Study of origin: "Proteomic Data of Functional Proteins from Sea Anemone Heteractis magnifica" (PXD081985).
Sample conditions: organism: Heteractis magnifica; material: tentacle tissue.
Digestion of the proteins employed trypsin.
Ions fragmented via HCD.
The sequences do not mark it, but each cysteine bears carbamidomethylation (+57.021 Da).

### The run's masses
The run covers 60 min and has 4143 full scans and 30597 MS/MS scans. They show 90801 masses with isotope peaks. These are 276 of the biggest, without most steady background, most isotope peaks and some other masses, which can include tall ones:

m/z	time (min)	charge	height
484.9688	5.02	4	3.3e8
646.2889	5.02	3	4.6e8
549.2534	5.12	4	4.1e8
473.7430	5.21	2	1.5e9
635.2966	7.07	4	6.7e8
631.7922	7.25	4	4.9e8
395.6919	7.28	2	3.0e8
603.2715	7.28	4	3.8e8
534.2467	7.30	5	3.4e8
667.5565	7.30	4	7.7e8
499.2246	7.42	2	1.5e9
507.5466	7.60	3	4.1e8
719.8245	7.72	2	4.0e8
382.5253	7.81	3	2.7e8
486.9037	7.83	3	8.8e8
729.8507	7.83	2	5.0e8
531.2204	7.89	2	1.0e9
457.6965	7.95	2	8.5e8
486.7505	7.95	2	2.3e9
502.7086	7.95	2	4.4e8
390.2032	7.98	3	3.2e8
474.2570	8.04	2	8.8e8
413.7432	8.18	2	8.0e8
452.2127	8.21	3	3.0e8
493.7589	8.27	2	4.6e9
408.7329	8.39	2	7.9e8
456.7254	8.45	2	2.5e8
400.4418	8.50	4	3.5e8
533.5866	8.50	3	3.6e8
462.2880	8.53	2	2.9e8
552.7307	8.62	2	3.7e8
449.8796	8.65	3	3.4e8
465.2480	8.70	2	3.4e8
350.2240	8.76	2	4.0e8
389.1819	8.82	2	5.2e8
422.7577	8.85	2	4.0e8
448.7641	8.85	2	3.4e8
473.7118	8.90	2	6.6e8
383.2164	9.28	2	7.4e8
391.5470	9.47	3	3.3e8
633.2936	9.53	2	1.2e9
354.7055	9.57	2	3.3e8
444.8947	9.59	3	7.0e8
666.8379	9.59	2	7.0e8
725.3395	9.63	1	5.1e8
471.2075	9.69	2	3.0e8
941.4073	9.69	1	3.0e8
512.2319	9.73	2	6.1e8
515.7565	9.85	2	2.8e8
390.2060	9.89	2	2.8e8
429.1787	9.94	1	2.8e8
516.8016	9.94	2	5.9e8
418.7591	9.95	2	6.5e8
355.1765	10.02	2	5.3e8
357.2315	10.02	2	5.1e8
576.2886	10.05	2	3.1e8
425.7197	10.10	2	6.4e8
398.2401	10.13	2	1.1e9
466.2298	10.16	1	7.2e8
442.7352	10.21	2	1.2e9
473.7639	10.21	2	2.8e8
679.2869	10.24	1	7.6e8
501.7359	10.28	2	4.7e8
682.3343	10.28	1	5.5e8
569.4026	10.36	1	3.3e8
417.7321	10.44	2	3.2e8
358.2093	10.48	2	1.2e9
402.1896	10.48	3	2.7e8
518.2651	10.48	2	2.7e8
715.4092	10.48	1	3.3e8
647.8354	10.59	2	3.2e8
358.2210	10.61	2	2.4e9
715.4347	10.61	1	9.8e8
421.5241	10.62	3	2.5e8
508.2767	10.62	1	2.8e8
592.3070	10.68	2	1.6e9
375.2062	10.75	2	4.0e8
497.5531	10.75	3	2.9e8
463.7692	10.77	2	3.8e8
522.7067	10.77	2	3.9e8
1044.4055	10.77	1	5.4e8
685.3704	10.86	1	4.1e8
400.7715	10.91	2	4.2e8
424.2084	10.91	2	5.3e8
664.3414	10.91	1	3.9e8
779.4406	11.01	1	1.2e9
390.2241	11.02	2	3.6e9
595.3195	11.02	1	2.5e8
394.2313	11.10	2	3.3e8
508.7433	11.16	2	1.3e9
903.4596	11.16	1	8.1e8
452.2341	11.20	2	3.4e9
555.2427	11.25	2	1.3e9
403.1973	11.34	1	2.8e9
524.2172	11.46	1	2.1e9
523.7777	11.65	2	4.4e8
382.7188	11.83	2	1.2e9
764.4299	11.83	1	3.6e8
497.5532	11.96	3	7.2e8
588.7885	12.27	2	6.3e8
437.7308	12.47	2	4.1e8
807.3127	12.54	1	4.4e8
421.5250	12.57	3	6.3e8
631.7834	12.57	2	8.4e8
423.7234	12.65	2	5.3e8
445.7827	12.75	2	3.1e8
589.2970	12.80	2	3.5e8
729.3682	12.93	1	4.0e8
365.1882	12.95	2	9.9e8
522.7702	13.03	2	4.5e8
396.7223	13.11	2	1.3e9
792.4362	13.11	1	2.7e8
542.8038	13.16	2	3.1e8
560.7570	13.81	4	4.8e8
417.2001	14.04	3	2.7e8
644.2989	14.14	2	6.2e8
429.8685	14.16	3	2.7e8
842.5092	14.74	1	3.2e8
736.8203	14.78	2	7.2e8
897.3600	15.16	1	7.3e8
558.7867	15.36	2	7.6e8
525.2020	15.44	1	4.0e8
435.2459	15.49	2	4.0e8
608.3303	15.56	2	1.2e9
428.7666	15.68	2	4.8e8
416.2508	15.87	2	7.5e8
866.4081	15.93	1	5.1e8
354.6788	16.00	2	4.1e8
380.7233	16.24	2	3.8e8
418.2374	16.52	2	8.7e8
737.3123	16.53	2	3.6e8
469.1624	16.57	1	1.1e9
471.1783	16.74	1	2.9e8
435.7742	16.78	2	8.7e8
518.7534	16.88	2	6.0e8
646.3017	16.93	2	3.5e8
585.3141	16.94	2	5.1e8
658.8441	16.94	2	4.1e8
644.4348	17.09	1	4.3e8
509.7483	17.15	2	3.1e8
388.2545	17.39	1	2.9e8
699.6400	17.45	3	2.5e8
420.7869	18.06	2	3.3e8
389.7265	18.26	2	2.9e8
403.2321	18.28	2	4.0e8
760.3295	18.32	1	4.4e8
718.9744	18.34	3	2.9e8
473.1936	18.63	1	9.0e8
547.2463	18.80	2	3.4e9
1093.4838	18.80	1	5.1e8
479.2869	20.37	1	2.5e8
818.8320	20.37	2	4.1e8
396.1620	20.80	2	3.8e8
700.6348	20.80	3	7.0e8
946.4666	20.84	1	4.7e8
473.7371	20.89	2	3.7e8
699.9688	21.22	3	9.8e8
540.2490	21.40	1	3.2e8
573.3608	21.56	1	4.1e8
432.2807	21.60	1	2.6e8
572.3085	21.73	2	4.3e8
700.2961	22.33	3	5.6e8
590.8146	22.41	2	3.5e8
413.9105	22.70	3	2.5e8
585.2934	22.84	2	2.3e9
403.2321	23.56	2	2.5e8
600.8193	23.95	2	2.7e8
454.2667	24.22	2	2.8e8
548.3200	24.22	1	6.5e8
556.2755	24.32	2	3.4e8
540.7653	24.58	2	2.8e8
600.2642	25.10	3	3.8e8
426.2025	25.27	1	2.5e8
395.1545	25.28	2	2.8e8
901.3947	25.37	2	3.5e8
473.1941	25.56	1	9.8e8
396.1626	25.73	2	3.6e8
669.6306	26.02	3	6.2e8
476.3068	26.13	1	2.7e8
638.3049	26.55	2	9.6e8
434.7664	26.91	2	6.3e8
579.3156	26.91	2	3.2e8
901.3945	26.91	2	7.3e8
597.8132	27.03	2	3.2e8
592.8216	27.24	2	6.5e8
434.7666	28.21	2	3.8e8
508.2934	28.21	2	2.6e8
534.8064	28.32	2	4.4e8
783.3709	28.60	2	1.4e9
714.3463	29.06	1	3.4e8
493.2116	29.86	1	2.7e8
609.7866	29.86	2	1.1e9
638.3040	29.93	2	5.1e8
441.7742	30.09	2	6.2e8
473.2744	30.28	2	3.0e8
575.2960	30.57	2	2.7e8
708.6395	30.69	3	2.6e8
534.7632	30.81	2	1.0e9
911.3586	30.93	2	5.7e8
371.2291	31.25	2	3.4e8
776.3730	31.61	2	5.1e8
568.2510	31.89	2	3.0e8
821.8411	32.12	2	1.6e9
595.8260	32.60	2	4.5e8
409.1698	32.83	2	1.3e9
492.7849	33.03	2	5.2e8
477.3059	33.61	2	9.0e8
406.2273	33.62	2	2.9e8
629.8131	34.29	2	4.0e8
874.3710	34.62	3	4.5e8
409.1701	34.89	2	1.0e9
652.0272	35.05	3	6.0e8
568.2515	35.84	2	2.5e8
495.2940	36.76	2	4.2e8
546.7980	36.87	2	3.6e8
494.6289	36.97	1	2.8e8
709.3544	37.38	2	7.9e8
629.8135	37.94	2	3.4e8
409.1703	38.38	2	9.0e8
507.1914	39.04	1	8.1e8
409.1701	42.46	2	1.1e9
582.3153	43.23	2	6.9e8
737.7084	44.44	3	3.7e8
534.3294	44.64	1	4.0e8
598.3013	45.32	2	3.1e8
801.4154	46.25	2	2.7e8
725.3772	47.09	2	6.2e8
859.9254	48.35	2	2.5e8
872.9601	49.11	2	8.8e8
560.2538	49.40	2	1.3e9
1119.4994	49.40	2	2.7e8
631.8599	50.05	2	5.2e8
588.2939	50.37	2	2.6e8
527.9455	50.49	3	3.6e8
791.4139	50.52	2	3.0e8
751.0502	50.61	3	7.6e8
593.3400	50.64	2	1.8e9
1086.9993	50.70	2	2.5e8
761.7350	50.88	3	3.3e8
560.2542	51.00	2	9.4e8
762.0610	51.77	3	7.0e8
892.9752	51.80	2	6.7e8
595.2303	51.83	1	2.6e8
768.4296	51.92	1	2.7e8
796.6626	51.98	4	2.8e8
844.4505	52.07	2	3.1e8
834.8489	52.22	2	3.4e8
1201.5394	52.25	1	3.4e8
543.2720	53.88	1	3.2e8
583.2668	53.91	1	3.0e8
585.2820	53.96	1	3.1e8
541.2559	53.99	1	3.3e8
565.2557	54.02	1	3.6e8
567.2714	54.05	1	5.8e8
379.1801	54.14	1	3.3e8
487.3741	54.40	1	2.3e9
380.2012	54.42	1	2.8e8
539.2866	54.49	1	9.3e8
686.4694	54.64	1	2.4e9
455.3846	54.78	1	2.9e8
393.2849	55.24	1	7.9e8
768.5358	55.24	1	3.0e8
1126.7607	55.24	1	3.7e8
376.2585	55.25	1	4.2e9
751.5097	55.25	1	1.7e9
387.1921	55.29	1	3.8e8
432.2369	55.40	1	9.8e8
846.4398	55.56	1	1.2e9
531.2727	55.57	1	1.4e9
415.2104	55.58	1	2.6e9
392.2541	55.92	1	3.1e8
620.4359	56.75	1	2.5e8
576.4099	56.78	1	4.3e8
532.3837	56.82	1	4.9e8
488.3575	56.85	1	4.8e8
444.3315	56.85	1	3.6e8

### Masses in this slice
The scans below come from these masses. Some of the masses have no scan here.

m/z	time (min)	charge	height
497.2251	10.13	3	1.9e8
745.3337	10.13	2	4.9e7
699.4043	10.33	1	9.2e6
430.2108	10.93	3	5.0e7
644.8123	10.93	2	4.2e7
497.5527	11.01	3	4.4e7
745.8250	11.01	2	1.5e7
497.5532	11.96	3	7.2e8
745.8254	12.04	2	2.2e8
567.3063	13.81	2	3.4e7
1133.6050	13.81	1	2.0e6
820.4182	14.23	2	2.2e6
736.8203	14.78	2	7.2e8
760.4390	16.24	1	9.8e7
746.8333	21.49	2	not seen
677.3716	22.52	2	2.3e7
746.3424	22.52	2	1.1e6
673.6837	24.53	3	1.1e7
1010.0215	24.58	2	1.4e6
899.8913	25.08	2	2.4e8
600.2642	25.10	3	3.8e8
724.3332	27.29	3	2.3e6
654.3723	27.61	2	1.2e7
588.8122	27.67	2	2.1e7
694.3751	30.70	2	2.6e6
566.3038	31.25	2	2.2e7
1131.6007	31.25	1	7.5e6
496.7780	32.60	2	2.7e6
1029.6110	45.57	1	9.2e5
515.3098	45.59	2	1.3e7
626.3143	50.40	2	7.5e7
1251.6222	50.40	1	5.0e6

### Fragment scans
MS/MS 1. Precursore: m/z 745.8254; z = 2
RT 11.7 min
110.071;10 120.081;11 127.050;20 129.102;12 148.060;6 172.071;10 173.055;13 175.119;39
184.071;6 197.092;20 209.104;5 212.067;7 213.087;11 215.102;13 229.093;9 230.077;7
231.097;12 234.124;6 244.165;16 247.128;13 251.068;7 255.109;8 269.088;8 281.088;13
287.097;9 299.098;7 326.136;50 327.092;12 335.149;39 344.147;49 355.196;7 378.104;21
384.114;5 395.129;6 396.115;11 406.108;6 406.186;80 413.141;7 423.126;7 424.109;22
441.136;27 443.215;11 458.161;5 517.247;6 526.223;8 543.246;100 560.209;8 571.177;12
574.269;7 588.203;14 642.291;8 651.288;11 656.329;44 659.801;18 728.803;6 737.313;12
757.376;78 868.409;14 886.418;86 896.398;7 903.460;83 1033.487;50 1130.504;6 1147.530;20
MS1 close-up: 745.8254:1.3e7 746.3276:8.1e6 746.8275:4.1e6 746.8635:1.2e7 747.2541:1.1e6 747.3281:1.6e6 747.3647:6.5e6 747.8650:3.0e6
Sequence: GN[+0.9840]GNNFETLHACR
Confidence: firm, 98%
Annotated peaks: 543.246 (y4), 886.418 (y7), 406.186 (y3), 757.376 (y6), 1033.487 (y8), 656.329 (y5), 335.149 (y2), 175.119 (y1), 441.136 (b5-NH3), 1147.530 (y9), 659.801 (y11^2), 588.203 (b6-NH3), 868.409 (y7-H2O), 173.055 (b2), 327.092 (b4-NH3), 231.097 (int(ET)), 737.313 (parent-NH3^2), 120.081 (imm F), 213.087 (int(ET-H2O)), 651.288 (y11-NH3^2), 110.071 (imm H), 172.071 (int(GN)), 287.097 (int(N[+0.9840]GN)), 229.093 (int(NN)), 526.223 (y4-NH3), 212.067 (b3-H2O), 574.269 (y9^2), 230.077 (b3), 517.247 (y8^2), 1130.504 (y9-NH3), 209.104 (int(HA)), 458.161 (b5)

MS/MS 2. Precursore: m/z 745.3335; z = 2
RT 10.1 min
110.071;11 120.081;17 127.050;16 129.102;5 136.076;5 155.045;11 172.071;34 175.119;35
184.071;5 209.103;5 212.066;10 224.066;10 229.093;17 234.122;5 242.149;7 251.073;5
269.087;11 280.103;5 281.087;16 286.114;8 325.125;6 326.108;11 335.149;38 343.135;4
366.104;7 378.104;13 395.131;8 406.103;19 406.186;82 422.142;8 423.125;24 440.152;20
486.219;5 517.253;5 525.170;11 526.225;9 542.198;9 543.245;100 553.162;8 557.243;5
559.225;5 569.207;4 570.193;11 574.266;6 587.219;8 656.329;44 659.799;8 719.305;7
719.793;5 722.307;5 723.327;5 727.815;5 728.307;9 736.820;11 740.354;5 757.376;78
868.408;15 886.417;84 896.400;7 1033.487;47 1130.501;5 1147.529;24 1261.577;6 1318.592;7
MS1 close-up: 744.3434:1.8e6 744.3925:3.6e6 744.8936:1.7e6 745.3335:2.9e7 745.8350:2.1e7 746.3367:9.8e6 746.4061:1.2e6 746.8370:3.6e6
Compared with scan 1, this peptide measures about 0.98 Da lighter. Recurring here: scan 1's y5, y6, y7, y8, y8^2, y9, y9^2 and y11^2. Shifted by that mass: that scan's b2 to 172.071, b3 to 229.093.
Sequence: GNGNNFETLHACR
Confidence: firm, 99%
Annotated peaks: 543.245 (y4), 886.417 (y7), 406.186 (y3), 757.376 (y6), 1033.487 (y8), 656.329 (y5), 335.149 (y2), 175.119 (y1), 172.071 (b2), 1147.529 (y9), 440.152 (b5-NH3), 120.081 (imm F), 229.093 (b3), 868.408 (y7-H2O), 736.820 (parent-NH3^2), 155.045 (b2-NH3), 110.071 (imm H), 326.108 (b4-NH3), 212.066 (b3-NH3), 286.114 (int(NGN)), 659.799 (y11^2), 587.219 (b6-NH3), 1318.592 (y11), 325.125 (b4-H2O), 574.266 (y9^2), 1261.577 (y10), 209.103 (int(HA)), 1130.501 (y9-NH3), 517.253 (y8^2), 740.354 (y6-NH3), 343.135 (b4)

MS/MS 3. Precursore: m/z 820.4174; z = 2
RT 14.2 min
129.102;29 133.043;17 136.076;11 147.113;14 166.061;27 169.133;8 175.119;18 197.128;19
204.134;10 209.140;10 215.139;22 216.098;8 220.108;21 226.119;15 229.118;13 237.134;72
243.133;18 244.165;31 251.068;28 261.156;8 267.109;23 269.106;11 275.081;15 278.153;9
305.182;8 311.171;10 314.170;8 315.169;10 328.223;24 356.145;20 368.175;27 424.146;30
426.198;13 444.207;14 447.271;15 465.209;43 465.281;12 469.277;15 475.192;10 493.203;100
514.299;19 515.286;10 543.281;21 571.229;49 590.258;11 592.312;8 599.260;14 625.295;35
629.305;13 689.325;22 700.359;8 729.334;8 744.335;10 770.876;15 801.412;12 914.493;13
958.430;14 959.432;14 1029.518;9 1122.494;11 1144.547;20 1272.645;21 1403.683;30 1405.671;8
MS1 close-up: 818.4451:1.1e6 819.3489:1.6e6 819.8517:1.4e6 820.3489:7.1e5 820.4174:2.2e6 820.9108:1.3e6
Sequence: VHMKDDLTGEPLER
Confidence: good, 90%
Annotated peaks: 237.134 (b2), 1403.683 (y12), 368.175 (b3), 1272.645 (y11), 1144.547 (y10), 514.299 (y4), 175.119 (y1), 770.876 (y13^2), 914.493 (y8), 801.412 (y7), 209.140 (a2), 1029.518 (y9), 700.359 (y6)

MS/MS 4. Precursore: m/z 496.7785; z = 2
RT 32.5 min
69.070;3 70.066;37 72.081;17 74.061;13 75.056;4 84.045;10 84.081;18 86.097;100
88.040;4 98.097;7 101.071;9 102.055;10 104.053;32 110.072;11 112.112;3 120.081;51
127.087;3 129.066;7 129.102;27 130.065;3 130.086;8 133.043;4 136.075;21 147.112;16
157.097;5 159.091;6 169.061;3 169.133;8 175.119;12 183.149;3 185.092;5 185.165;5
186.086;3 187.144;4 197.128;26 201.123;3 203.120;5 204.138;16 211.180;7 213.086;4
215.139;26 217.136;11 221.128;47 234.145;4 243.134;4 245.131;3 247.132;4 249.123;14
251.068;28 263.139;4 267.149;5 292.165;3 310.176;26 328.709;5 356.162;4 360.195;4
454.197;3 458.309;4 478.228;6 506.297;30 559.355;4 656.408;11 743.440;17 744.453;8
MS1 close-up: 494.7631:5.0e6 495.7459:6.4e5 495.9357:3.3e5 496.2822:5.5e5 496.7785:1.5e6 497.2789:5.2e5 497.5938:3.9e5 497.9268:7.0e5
Sequence: EIMIPVYK
Confidence: good, 85%
Next best: none of these (speculative, 15%)
Annotated peaks: 86.097 (imm L/I), 70.066 (imm P), 104.053 (imm M), 506.297 (y4), 129.102 (y1-H2O), 215.139 (a2), 310.176 (y2), 197.128 (int(PV)), 136.075 (imm Y), 84.081 (imm K-NH3), 72.081 (imm V), 147.112 (y1), 217.136 (int(IM-CO)), 84.045 (imm E-H2O), 102.055 (a1), 130.086 (y1-NH3), 169.133 (int(PV-CO)), 356.162 (b3-H2O), 243.134 (b2), 263.139 (int(VY)), 292.165 (y2-H2O), 245.131 (int(IM))

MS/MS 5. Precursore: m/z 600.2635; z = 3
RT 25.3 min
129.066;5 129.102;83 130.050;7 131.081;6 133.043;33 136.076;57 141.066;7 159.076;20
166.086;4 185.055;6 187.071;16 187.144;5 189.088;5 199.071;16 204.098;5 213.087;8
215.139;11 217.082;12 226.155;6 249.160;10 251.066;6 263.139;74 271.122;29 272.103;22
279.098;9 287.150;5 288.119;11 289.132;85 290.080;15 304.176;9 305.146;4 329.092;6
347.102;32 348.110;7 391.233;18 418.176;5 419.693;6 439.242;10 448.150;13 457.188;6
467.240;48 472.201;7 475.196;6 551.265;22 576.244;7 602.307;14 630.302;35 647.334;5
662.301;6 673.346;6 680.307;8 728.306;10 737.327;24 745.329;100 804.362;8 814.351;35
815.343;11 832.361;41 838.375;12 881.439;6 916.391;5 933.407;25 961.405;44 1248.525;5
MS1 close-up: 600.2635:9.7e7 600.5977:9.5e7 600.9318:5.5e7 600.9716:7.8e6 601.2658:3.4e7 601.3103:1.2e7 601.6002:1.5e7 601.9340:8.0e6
Sequence: RFYYDSETGECKPF
Confidence: firm, 99%
Annotated peaks: 745.329 (b5), 289.132 (int(CK)), 263.139 (y2), 136.076 (imm Y), 467.240 (b3), 961.405 (b7), 832.361 (b6), 814.351 (b6-H2O), 630.302 (b4), 133.043 (imm C(cam)), 347.102 (int(GEC)), 933.407 (a7), 737.327 (y6), 551.265 (y4), 159.076 (int(TG)), 391.233 (y3), 199.071 (int(SE-H2O)), 187.071 (int(GE)), 290.080 (int(EC)), 602.307 (a4), 448.150 (int(TGEC)), 838.375 (y7), 217.082 (int(SE)), 288.119 (int(ETG)), 439.242 (a3), 728.306 (b5-NH3), 304.176 (b2), 279.098 (int(YD)), 680.307 (y5), 804.362 (a6), 141.066 (int(TG-H2O)), 472.201 (b7-H2O^2), 475.196 (int(GECK)), 131.081 (int(TG-CO)), 329.092 (int(GEC-H2O)), 662.301 (y5-H2O), 226.155 (int(KP)), 419.693 (y7^2), 418.176 (int(ECK)), 1248.525 (b10), 189.088 (int(SE-CO)), 287.150 (b2-NH3), 166.086 (y1)

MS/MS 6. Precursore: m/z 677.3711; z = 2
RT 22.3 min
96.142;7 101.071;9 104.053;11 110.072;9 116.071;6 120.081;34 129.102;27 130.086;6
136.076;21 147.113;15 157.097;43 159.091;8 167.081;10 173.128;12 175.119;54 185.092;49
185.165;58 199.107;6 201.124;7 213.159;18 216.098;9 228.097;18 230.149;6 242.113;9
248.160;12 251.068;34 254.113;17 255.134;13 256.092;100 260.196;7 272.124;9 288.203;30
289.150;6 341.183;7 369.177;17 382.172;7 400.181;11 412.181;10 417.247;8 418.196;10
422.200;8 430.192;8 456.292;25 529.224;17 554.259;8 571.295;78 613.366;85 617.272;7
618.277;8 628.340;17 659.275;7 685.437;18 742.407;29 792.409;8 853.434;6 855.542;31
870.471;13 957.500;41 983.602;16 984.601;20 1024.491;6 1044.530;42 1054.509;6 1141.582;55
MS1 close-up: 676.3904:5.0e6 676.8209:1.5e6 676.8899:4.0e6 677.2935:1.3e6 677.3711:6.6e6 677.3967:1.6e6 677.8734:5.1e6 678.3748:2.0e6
Sequence: VLPSSQEPVELR
Confidence: firm, 99%
Annotated peaks: 613.366 (y5), 571.295 (y10^2), 185.165 (a2), 1141.582 (y10), 175.119 (y1), 1044.530 (y9), 957.500 (y8), 288.203 (y2), 742.407 (y6), 213.159 (b2), 529.224 (int(PSSQE)), 254.113 (int(PSS-H2O)), 870.471 (y7), 400.181 (int(PSSQ)), 101.071 (imm Q), 272.124 (int(PSS)), 417.247 (y3), 853.434 (y7-NH3)

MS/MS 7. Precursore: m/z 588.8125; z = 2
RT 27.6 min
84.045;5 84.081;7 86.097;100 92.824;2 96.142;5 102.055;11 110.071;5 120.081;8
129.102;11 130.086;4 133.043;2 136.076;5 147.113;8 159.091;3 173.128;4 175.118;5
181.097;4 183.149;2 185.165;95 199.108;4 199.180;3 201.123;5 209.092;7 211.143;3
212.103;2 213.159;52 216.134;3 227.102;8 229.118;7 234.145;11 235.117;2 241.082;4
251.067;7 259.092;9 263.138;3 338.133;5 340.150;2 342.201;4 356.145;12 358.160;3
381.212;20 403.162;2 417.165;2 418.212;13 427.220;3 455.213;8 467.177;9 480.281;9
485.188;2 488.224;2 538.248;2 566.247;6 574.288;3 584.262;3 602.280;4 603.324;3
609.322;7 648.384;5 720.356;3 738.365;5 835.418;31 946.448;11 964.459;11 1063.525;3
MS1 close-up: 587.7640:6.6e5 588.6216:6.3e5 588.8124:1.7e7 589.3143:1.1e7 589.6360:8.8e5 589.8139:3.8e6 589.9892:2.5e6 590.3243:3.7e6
Sequence: IVEPEEVFSK
Confidence: firm, 99%
Annotated peaks: 86.097 (imm L/I), 185.165 (a2), 213.159 (b2), 835.418 (y7), 381.212 (y3), 418.212 (y7^2), 356.145 (int(EPE)), 964.459 (y8), 102.055 (imm E), 129.102 (y1-H2O), 946.448 (y8-H2O), 234.145 (y2), 259.092 (int(EE)), 480.281 (y4), 455.213 (int(VEPE)), 120.081 (imm F), 227.102 (int(EP)), 147.113 (y1), 609.322 (y5), 229.118 (int(VE)), 84.081 (imm K-NH3), 209.092 (int(EP-H2O)), 201.123 (int(VE-CO)), 84.045 (imm E-H2O), 738.365 (y6), 338.133 (int(EPE-H2O)), 342.201 (b3), 602.280 (int(PEEVF)), 130.086 (y1-NH3), 241.082 (int(EE-H2O)), 199.108 (int(EP-CO)), 216.134 (y2-H2O), 358.160 (int(EEV)), 720.356 (y6-H2O), 1063.525 (y9), 485.188 (int(EPEE)), 340.150 (int(EEV-H2O))

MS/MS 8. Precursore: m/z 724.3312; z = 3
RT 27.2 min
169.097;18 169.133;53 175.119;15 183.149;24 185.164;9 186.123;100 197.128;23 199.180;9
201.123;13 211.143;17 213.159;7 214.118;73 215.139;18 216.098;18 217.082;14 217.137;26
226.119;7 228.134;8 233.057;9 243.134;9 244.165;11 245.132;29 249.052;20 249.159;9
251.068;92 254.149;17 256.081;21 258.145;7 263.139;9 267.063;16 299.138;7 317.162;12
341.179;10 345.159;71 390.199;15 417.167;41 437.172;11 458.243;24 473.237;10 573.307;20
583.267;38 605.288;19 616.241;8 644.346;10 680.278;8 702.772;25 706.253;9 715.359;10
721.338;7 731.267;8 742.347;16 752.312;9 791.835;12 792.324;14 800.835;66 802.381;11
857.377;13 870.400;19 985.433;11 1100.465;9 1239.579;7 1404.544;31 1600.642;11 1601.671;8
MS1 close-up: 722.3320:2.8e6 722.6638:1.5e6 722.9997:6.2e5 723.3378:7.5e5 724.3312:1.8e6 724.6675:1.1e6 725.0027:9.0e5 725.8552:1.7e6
Sequence: NVMLLPVGSCDDGAHSQNEK
Confidence: firm, 99%
Annotated peaks: 186.123 (a2), 214.118 (b2), 345.159 (b3), 800.835 (y15^2), 169.133 (int(PV-CO)), 1404.544 (y13), 245.132 (int(ML)), 217.137 (int(ML-CO)), 702.772 (y13^2), 458.243 (b4), 183.149 (int(LP-CO)), 197.128 (int(PV)), 870.400 (y8), 605.288 (y5), 216.098 (int(SQ)), 254.149 (int(PVG)), 211.143 (int(LP)), 742.347 (y6), 390.199 (y3), 792.324 (y15-NH3^2), 857.377 (y16^2), 791.835 (y15-H2O^2), 317.162 (a3), 985.433 (y9), 341.179 (int(PVGS)), 1100.465 (y10), 752.312 (y14^2), 616.241 (int(PVGSCD)), 258.145 (y2-H2O)

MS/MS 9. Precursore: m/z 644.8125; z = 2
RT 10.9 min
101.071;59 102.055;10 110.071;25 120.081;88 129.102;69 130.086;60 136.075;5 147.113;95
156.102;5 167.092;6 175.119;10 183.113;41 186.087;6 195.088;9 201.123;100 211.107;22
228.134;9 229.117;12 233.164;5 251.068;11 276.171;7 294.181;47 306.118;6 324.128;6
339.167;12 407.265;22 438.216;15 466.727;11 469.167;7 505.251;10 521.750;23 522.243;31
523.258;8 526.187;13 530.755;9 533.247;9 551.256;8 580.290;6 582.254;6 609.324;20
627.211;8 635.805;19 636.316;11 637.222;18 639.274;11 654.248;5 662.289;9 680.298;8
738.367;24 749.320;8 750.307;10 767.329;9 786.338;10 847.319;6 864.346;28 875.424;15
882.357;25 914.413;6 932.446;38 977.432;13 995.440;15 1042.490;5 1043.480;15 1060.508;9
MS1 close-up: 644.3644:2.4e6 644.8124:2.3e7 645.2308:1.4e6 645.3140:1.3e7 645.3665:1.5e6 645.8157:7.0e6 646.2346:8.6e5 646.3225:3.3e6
Sequence: EVQGHESDLFK
Confidence: firm, 99%
Annotated peaks: 201.123 (a2), 147.113 (y1), 120.081 (imm F), 129.102 (y1-H2O), 130.086 (y1-NH3), 101.071 (imm Q), 294.181 (y2), 932.446 (y8), 522.243 (y9-NH3^2), 864.346 (b8-H2O), 882.357 (b8), 110.071 (imm H), 738.367 (y6), 521.750 (y9-H2O^2), 211.107 (b2-H2O), 407.265 (y3), 609.324 (y5), 635.805 (parent-H2O^2), 438.216 (y7^2), 995.440 (b9), 1043.480 (y9-NH3), 875.424 (y7), 977.432 (b9-H2O), 339.167 (b3-H2O), 229.117 (b2), 466.727 (y8^2), 102.055 (a1), 750.307 (b7-NH3), 530.755 (y9^2), 1060.508 (y9), 533.247 (b5-H2O), 228.134 (int(VQ)), 662.289 (b6-H2O), 195.088 (int(GH)), 767.329 (b7), 523.258 (a5), 749.320 (b7-H2O), 680.298 (b6), 551.256 (b5), 469.167 (int(HESD)), 276.171 (y2-H2O), 324.128 (int(GHE)), 167.092 (int(GH-CO)), 306.118 (int(GHE-H2O)), 580.290 (y10^2), 186.087 (int(QG)), 1042.490 (y9-H2O)

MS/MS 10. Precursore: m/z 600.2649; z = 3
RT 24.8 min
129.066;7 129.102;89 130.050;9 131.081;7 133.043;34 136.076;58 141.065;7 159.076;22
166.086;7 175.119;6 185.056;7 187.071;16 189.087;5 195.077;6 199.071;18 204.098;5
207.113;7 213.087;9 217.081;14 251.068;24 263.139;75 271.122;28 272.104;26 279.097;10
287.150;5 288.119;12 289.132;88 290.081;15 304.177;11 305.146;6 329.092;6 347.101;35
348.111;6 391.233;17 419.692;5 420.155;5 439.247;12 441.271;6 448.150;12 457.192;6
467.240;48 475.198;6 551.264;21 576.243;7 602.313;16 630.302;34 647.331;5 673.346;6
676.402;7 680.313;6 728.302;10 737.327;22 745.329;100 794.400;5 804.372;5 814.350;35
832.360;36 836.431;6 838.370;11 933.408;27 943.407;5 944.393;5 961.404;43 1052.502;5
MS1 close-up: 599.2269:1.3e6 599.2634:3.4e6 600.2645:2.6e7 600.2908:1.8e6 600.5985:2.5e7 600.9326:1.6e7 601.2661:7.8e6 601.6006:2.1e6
Same precursor as scan 5. Recurring here: scan 5's y1, y2, y3, y4, y5, y6, y7 and y7^2.
Sequence: RFYYDSETGECKPF
Confidence: firm, 99%
Annotated peaks: 745.329 (b5), 289.132 (int(CK)), 263.139 (y2), 136.076 (imm Y), 467.240 (b3), 961.404 (b7), 832.360 (b6), 347.101 (int(GEC)), 814.350 (b6-H2O), 630.302 (b4), 133.043 (imm C(cam)), 933.408 (a7), 159.076 (int(TG)), 737.327 (y6), 551.264 (y4), 199.071 (int(SE-H2O)), 391.233 (y3), 187.071 (int(GE)), 290.081 (int(EC)), 217.081 (int(SE)), 439.247 (a3), 448.150 (int(TGEC)), 288.119 (int(ETG)), 304.177 (b2), 838.370 (y7), 728.302 (b5-NH3), 279.097 (int(YD)), 131.081 (int(TG-CO)), 166.086 (y1), 141.065 (int(TG-H2O)), 680.313 (y5), 475.198 (int(GECK)), 329.092 (int(GEC-H2O)), 189.087 (int(SE-CO)), 287.150 (b2-NH3), 419.692 (y7^2)

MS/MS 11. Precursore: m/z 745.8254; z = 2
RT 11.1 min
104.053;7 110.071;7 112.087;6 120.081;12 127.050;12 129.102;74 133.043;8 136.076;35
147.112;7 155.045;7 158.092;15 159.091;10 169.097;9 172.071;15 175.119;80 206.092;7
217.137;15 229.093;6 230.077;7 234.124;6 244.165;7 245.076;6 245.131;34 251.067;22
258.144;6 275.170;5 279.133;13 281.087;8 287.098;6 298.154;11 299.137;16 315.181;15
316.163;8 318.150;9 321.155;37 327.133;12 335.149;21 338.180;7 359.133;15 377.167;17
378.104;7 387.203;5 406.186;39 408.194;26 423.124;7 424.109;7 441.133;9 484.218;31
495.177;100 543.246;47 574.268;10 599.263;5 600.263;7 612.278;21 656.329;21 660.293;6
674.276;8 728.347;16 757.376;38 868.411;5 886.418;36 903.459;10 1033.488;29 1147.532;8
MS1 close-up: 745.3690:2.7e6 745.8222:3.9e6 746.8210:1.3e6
The same precursor as scan 1. A modification may sit on another residue here, which would move the fragments between the two sites. Shared peaks include scan 1's y3, y4, y5, y6, y7, y8, y9 and y9^2.
Sequence: GNGN[+0.9840]NFETLHACR
Confidence: good, 95%
Annotated peaks: 175.119 (y1), 543.246 (y4), 406.186 (y3), 757.376 (y6), 886.418 (y7), 1033.488 (y8), 656.329 (y5), 335.149 (y2), 158.092 (y1-NH3), 172.071 (b2), 120.081 (imm F), 574.268 (y9^2), 441.133 (b5-NH3), 1147.532 (y9), 133.043 (imm C(cam)), 155.045 (b2-NH3), 110.071 (imm H), 287.098 (int(NGN[+0.9840])), 660.293 (y11^2), 229.093 (b3), 112.087 (imm R-NH3), 868.411 (y7-H2O)

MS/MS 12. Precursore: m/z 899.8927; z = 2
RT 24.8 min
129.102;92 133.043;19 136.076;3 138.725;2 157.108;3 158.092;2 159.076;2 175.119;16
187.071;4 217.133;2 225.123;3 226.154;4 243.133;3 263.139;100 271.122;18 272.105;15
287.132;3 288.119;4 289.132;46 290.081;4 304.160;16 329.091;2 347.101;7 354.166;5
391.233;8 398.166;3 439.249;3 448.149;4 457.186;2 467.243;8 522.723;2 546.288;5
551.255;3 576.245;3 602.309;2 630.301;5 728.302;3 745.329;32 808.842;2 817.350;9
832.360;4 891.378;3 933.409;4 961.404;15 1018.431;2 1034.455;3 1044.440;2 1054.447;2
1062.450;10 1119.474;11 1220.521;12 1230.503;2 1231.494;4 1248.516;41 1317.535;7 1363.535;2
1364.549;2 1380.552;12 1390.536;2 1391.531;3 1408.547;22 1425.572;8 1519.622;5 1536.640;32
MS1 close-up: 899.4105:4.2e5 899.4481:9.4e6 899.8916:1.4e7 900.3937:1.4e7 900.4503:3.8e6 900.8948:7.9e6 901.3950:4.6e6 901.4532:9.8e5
Same neutral mass as scan 10, at another charge and at about the same time. The peaks in common include that scan's b3, b4, b5, b6, b7, y2 and y3.
Sequence: RFYYDSETGECKPF
Confidence: firm, 99%
Annotated peaks: 263.139 (y2), 289.132 (int(CK)), 1248.516 (b10), 745.329 (b5), 1536.640 (b12), 1408.547 (b11), 133.043 (imm C(cam)), 961.404 (b7), 1380.552 (a11), 1220.521 (a10), 1119.474 (b9), 1062.450 (b8), 817.350 (b13^2), 391.233 (y3), 467.243 (b3), 347.101 (int(GEC)), 630.301 (b4), 1519.622 (b12-NH3), 187.071 (int(GE)), 290.081 (int(EC)), 933.409 (a7), 832.360 (b6), 448.149 (int(TGEC)), 1231.494 (b10-NH3), 288.119 (int(ETG)), 226.154 (int(KP)), 728.302 (b5-NH3), 439.249 (a3), 1034.455 (a8), 136.076 (imm Y), 1391.531 (b11-NH3), 891.378 (parent-NH3^2), 1230.503 (b10-H2O), 159.076 (int(TG)), 1054.447 (y9), 522.723 (b8-H2O^2), 329.091 (int(GEC-H2O)), 808.842 (b13-NH3^2), 1390.536 (b11-H2O), 1044.440 (b8-H2O), 602.309 (a4)

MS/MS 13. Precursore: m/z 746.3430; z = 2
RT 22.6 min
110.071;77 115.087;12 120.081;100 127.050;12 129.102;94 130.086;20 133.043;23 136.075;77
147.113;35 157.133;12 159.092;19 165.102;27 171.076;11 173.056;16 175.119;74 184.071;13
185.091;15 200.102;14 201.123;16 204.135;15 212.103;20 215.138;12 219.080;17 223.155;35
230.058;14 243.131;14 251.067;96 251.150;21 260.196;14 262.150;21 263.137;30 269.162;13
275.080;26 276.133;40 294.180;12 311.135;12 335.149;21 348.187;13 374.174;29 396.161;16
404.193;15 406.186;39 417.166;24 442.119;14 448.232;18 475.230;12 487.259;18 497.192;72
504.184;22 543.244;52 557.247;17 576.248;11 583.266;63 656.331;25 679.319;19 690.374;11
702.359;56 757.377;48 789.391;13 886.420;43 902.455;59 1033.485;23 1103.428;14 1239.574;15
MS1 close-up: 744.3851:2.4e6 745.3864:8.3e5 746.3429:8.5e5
Sequence: GNGNNFETLHACR with an M+2 precursor
Confidence: tentative, 50%
Next best: GN[+0.9840]GNNFETLHACR with an M+1 precursor (speculative, 35%)
The extra dalton could be deamidation or an isotope peak.
Annotated peaks (best match): 120.081 (imm F), 110.071 (imm H), 175.119 (y1), 543.244 (y4), 757.377 (y6), 886.420 (y7), 406.186 (y3), 656.331 (y5), 1033.485 (y8), 133.043 (imm C(cam)), 335.149 (y2)

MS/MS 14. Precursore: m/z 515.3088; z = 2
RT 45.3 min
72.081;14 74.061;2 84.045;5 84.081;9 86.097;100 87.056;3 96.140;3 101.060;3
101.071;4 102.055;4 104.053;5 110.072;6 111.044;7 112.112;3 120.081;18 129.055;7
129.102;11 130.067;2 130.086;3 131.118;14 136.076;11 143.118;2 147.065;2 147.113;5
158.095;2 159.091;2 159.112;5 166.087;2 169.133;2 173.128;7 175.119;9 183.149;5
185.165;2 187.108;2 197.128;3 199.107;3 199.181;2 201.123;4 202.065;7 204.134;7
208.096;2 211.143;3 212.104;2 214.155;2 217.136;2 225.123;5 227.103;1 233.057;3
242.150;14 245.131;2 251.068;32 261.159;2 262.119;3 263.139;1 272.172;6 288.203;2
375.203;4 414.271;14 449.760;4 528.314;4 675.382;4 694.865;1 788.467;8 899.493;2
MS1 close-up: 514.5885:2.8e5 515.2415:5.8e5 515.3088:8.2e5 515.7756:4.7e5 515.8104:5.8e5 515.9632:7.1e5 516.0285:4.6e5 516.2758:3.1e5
Sequence: IQLFNPLGK
Confidence: firm, 99%
Annotated peaks: 86.097 (imm L/I), 120.081 (imm F), 414.271 (y4), 242.150 (b2), 129.102 (y1-H2O), 84.081 (imm K-NH3), 788.467 (y7), 204.134 (y2), 183.149 (int(PL-CO)), 225.123 (b2-NH3), 84.045 (imm Q-NH3), 147.113 (y1), 675.382 (y6), 528.314 (y5), 375.203 (int(LFN)), 101.071 (imm Q), 211.143 (int(PL)), 262.119 (int(FN)), 87.056 (imm N), 130.086 (y1-NH3), 214.155 (a2), 187.108 (y2-NH3), 899.493 (y8-NH3), 261.159 (int(LF)), 212.104 (int(NP))

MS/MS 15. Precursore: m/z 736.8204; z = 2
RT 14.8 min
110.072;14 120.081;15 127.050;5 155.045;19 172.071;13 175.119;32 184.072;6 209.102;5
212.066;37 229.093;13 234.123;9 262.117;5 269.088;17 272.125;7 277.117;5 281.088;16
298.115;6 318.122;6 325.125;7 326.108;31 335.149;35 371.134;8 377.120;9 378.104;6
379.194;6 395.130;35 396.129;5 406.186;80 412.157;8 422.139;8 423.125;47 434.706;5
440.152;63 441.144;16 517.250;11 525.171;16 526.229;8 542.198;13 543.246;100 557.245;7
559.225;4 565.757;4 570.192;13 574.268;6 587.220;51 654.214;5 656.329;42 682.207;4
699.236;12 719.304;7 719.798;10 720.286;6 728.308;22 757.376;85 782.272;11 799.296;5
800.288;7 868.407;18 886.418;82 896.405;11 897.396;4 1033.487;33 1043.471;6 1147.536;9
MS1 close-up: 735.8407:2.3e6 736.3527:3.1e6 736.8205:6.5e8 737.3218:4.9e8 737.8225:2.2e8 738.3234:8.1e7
Sequence: no confident match

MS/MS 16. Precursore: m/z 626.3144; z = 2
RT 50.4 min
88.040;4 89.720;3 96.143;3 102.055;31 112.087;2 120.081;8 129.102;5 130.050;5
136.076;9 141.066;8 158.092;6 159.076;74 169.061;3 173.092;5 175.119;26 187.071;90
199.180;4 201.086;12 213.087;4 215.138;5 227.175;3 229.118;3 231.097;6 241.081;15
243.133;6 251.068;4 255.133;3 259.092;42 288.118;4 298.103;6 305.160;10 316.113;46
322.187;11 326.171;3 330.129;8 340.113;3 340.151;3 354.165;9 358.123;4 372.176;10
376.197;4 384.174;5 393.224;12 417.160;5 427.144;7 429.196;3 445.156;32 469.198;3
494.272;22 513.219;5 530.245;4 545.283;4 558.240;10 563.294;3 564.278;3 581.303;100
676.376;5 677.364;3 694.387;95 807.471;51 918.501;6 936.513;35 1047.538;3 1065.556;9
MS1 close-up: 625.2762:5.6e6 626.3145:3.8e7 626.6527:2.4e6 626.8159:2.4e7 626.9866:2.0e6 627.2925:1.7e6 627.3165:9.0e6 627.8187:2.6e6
Sequence: DAEELLSTAFR
Confidence: firm, 99%
Annotated peaks: 581.303 (y5), 694.387 (y6), 187.071 (b2), 159.076 (a2), 807.471 (y7), 316.113 (b3), 259.092 (int(EE)), 936.513 (y8), 445.156 (b4), 102.055 (imm E), 175.119 (y1), 494.272 (y4), 241.081 (int(EE-H2O)), 201.086 (int(AE)), 393.224 (y3), 322.187 (y2), 305.160 (y2-NH3), 558.240 (b5), 372.176 (int(EEL)), 354.165 (int(EEL-H2O)), 1065.556 (y9), 120.081 (imm F), 330.129 (int(AEE)), 427.144 (b4-H2O), 231.097 (int(EE-CO)), 158.092 (y1-NH3), 298.103 (b3-H2O), 918.501 (y8-H2O), 243.133 (int(EL)), 215.138 (int(EL-CO)), 676.376 (y6-H2O), 173.092 (int(TA)), 417.160 (a4), 376.197 (y3-NH3), 288.118 (a3), 530.245 (a5), 88.040 (a1), 199.180 (int(LL-CO)), 564.278 (y5-NH3), 563.294 (y5-H2O), 169.061 (b2-H2O), 227.175 (int(LL)), 677.364 (y6-NH3), 1047.538 (y9-H2O), 112.087 (imm R-NH3)

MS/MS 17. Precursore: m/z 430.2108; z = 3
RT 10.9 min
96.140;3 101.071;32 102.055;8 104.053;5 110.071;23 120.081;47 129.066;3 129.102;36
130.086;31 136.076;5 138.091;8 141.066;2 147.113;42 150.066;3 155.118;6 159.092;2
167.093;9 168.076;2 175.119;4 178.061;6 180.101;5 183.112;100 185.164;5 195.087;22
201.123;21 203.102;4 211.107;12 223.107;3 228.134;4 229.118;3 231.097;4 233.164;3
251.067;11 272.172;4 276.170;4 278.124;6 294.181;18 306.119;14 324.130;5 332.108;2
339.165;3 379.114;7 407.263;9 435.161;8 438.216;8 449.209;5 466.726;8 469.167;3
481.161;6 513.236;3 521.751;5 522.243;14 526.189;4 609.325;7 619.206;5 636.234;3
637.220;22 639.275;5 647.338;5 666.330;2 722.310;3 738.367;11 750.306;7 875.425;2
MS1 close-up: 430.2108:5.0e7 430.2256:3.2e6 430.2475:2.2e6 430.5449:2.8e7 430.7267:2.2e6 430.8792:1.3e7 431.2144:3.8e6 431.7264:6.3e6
Same neutral mass as scan 9, in a different charge state and at about the same time. The peaks in common include scan 9's y1, y2, y3, y5, y6, y7, y7^2 and y8^2.
Sequence: EVQGHESDLFK
Confidence: firm, 99%
Annotated peaks: 120.081 (imm F), 147.113 (y1), 129.102 (y1-H2O), 101.071 (imm Q), 130.086 (y1-NH3), 110.071 (imm H), 195.087 (int(GH)), 201.123 (a2), 294.181 (y2), 306.119 (int(GHE-H2O)), 522.243 (y9-NH3^2), 211.107 (b2-H2O), 738.367 (y6), 167.093 (int(GH-CO)), 407.263 (y3), 102.055 (a1), 438.216 (y7^2), 466.726 (y8^2), 750.306 (b7-NH3), 609.325 (y5), 324.130 (int(GHE)), 521.751 (y9-H2O^2), 228.134 (int(VQ)), 276.170 (y2-H2O), 339.165 (b3-H2O), 229.118 (b2), 469.167 (int(HESD)), 332.108 (int(ESD)), 875.425 (y7)

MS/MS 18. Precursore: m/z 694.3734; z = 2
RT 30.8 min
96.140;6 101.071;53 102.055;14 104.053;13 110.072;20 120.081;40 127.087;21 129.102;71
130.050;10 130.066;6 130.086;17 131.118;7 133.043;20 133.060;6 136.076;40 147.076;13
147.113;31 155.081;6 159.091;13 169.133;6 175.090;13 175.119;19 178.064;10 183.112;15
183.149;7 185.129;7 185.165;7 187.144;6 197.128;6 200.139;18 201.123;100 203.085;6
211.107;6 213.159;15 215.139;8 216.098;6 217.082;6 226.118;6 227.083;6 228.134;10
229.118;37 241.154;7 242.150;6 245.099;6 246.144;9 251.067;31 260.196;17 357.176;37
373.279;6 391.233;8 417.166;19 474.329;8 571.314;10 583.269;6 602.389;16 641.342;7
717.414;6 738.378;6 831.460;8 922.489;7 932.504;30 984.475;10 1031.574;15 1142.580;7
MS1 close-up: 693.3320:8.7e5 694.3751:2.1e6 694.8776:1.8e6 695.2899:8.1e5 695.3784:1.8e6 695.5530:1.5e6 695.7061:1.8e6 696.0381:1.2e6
Sequence: DIQVTNDGATILK
Confidence: firm, 99%
Annotated peaks: 201.123 (a2), 129.102 (y1-H2O), 101.071 (imm Q), 229.118 (b2), 357.176 (b3), 147.113 (y1), 932.504 (y9), 130.086 (y1-NH3), 260.196 (y2), 602.389 (y6), 1031.574 (y10), 571.314 (y11-H2O^2), 831.460 (y8), 474.329 (y4), 373.279 (y3), 717.414 (y7), 211.107 (b2-H2O)

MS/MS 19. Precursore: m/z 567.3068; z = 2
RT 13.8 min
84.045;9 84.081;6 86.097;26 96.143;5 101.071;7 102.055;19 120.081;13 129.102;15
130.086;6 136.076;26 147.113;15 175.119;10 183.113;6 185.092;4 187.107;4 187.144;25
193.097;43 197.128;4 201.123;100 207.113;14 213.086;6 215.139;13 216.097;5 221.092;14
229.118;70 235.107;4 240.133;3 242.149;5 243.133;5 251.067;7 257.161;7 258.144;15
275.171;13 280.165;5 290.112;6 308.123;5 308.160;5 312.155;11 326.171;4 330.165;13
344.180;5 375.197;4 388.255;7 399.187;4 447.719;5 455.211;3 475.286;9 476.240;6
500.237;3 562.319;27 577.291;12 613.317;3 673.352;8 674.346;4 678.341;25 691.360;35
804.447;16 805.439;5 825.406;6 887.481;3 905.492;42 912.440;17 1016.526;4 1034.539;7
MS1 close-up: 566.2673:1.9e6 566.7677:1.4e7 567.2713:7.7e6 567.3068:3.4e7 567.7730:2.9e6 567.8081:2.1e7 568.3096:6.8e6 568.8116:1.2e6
Sequence: VETLESSLQK
Confidence: firm, 99%
Annotated peaks: 201.123 (a2), 229.118 (b2), 905.492 (y8), 691.360 (y6), 562.319 (y5), 86.097 (imm L/I), 187.144 (int(TL-CO)), 102.055 (imm E), 804.447 (y7), 258.144 (y2-NH3), 147.113 (y1), 129.102 (y1-H2O), 330.165 (b3), 215.139 (int(TL)), 275.171 (y2), 312.155 (b3-H2O), 84.045 (imm E-H2O), 475.286 (y4), 673.352 (y6-H2O), 388.255 (y3), 1034.539 (y9), 101.071 (imm Q), 257.161 (y2-H2O), 84.081 (imm K-NH3), 130.086 (y1-NH3), 243.133 (int(LE)), 242.149 (int(LQ)), 344.180 (int(ETL)), 326.171 (int(ETL-H2O)), 1016.526 (y9-H2O), 197.128 (int(TL-H2O)), 887.481 (y8-H2O)

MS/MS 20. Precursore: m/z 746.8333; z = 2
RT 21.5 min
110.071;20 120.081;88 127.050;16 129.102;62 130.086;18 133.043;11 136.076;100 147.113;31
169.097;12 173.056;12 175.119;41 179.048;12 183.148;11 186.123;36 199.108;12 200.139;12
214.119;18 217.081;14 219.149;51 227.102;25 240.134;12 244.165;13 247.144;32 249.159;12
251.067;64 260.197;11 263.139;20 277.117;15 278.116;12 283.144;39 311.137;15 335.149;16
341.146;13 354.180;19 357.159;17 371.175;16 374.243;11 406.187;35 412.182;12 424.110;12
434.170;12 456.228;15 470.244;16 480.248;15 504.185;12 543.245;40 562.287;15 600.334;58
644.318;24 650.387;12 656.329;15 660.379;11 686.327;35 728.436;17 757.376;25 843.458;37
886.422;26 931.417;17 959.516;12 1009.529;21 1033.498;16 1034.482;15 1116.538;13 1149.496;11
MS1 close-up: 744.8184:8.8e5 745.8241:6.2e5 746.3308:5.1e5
Sequence: GN[+0.9840]GNNFETLHACR with an M+2 precursor
Confidence: good, 90%
Annotated peaks: 120.081 (imm F), 175.119 (y1), 543.245 (y4), 406.187 (y3), 886.422 (y7), 757.376 (y6), 110.071 (imm H), 335.149 (y2), 656.329 (y5), 173.056 (b2), 133.043 (imm C(cam))

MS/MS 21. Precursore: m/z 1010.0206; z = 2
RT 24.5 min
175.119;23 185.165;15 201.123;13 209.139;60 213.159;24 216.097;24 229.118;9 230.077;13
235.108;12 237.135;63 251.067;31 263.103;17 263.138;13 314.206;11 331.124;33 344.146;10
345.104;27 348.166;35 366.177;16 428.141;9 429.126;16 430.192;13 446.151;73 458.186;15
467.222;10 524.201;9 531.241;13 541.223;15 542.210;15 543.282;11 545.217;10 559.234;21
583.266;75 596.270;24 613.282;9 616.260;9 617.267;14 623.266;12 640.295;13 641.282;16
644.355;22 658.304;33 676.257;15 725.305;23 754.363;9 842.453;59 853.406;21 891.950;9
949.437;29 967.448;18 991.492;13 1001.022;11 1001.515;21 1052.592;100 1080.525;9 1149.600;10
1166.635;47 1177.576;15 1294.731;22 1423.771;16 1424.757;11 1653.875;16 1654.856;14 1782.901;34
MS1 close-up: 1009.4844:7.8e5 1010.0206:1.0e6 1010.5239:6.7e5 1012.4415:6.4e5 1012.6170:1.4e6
Sequence: HVETEEKNPLPTPQMLR
Confidence: firm, 99%
Annotated peaks: 1052.592 (y9), 237.135 (b2), 209.139 (a2), 842.453 (y7), 1166.635 (y10), 348.166 (b3-H2O), 1782.901 (y15), 949.437 (b8-H2O), 596.270 (b5), 725.305 (b6), 175.119 (y1), 1294.731 (y11), 644.355 (y5), 1001.515 (parent-NH3^2), 853.406 (b7), 967.448 (b8), 1423.771 (y12), 1653.875 (y14), 366.177 (b3), 1177.576 (b10), 201.123 (int(VE-CO)), 1001.022 (parent-H2O^2), 1149.600 (y10-NH3), 467.222 (b4), 891.950 (y15^2), 229.118 (int(VE))

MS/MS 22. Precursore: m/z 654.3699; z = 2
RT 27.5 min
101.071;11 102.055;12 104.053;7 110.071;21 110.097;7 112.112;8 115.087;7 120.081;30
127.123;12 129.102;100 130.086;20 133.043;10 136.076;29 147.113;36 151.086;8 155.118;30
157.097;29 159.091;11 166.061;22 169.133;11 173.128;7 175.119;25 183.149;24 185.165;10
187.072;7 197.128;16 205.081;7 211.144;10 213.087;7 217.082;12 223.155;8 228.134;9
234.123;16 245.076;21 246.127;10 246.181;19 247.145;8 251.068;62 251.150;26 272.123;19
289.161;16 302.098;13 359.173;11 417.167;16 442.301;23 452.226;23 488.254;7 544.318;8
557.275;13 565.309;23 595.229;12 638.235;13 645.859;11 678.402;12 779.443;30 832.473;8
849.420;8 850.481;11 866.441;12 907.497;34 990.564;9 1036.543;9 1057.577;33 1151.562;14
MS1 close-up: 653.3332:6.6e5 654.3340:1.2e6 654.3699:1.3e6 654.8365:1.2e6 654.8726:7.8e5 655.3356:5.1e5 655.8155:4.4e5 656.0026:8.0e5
Sequence: [+26.0157]-KYYSNLAPVVK
Confidence: fair, 75%
Next best: none of these (speculative, 25%)
Annotated peaks: 129.102 (y1-H2O), 147.113 (y1), 155.118 (b1), 136.076 (imm Y), 442.301 (y4), 130.086 (y1-NH3), 246.181 (y2), 866.441 (b7), 127.123 (a1), 645.859 (parent-NH3^2), 990.564 (y9), 849.420 (b7-NH3)

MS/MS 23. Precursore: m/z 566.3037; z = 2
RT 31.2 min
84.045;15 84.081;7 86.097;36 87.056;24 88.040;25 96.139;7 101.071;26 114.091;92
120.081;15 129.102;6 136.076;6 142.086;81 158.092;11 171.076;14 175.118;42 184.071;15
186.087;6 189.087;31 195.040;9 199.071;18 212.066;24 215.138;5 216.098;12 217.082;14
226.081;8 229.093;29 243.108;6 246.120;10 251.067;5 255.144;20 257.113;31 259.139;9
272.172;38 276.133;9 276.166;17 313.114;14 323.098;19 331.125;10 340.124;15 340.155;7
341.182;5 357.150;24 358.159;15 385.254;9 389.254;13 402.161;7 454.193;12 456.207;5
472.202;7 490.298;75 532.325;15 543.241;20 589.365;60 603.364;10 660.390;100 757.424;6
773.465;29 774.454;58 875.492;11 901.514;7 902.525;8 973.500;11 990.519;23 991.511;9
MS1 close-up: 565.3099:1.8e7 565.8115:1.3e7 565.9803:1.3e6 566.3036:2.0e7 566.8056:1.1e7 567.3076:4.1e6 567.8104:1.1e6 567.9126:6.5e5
Sequence: [+42.0106]-VDTNAVTLTR
Confidence: firm, 99%
Annotated peaks: 114.091 (a1), 142.086 (b1), 490.298 (y4), 589.365 (y5), 175.118 (y1), 86.097 (imm L/I), 189.087 (int(DT-CO)), 257.113 (b2), 88.040 (imm D), 87.056 (imm N), 990.519 (y9), 543.241 (b5), 199.071 (int(DT-H2O)), 276.166 (y2), 358.159 (b3), 217.082 (int(DT)), 313.114 (int(DTN-H2O)), 389.254 (y3), 454.193 (b4-H2O), 216.098 (int(TN)), 875.492 (y8), 973.500 (y9-NH3), 158.092 (y1-NH3), 331.125 (int(DTN)), 259.139 (y2-NH3), 402.161 (int(DTNA)), 472.202 (b4), 757.424 (y7-NH3), 186.087 (int(NA)), 215.138 (int(TL))

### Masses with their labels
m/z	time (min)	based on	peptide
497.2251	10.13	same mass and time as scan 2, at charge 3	GNGNNFETLHACR
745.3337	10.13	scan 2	GNGNNFETLHACR
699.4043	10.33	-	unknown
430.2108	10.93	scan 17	EVQGHESDLFK
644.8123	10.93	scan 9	EVQGHESDLFK
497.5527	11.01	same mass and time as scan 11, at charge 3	GNGN[+0.9840]NFETLHACR
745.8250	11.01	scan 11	GNGN[+0.9840]NFETLHACR
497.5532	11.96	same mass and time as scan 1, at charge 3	GN[+0.9840]GNNFETLHACR
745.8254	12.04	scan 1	GN[+0.9840]GNNFETLHACR
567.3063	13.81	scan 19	VETLESSLQK
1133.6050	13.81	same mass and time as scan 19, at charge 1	VETLESSLQK
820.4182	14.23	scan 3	VHMKDDLTGEPLER
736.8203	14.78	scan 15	unknown
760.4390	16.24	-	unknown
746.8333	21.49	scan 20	GN[+0.9840]GNNFETLHACR with an M+2 precursor
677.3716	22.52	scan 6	VLPSSQEPVELR
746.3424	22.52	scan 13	GNGNNFETLHACR with an M+2 precursor (uncertain)
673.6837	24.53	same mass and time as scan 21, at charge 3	HVETEEKNPLPTPQMLR
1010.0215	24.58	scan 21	HVETEEKNPLPTPQMLR
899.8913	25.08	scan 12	RFYYDSETGECKPF
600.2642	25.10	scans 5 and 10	RFYYDSETGECKPF
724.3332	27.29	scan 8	NVMLLPVGSCDDGAHSQNEK
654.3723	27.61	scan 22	[+26.0157]-KYYSNLAPVVK (uncertain)
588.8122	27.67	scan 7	IVEPEEVFSK
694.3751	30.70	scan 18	DIQVTNDGATILK
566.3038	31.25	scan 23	[+42.0106]-VDTNAVTLTR
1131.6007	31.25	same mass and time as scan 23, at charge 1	[+42.0106]-VDTNAVTLTR
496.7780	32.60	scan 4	EIMIPVYK
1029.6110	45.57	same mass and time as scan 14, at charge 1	IQLFNPLGK
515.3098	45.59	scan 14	IQLFNPLGK
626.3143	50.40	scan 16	DAEELLSTAFR
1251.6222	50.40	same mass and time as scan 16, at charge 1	DAEELLSTAFR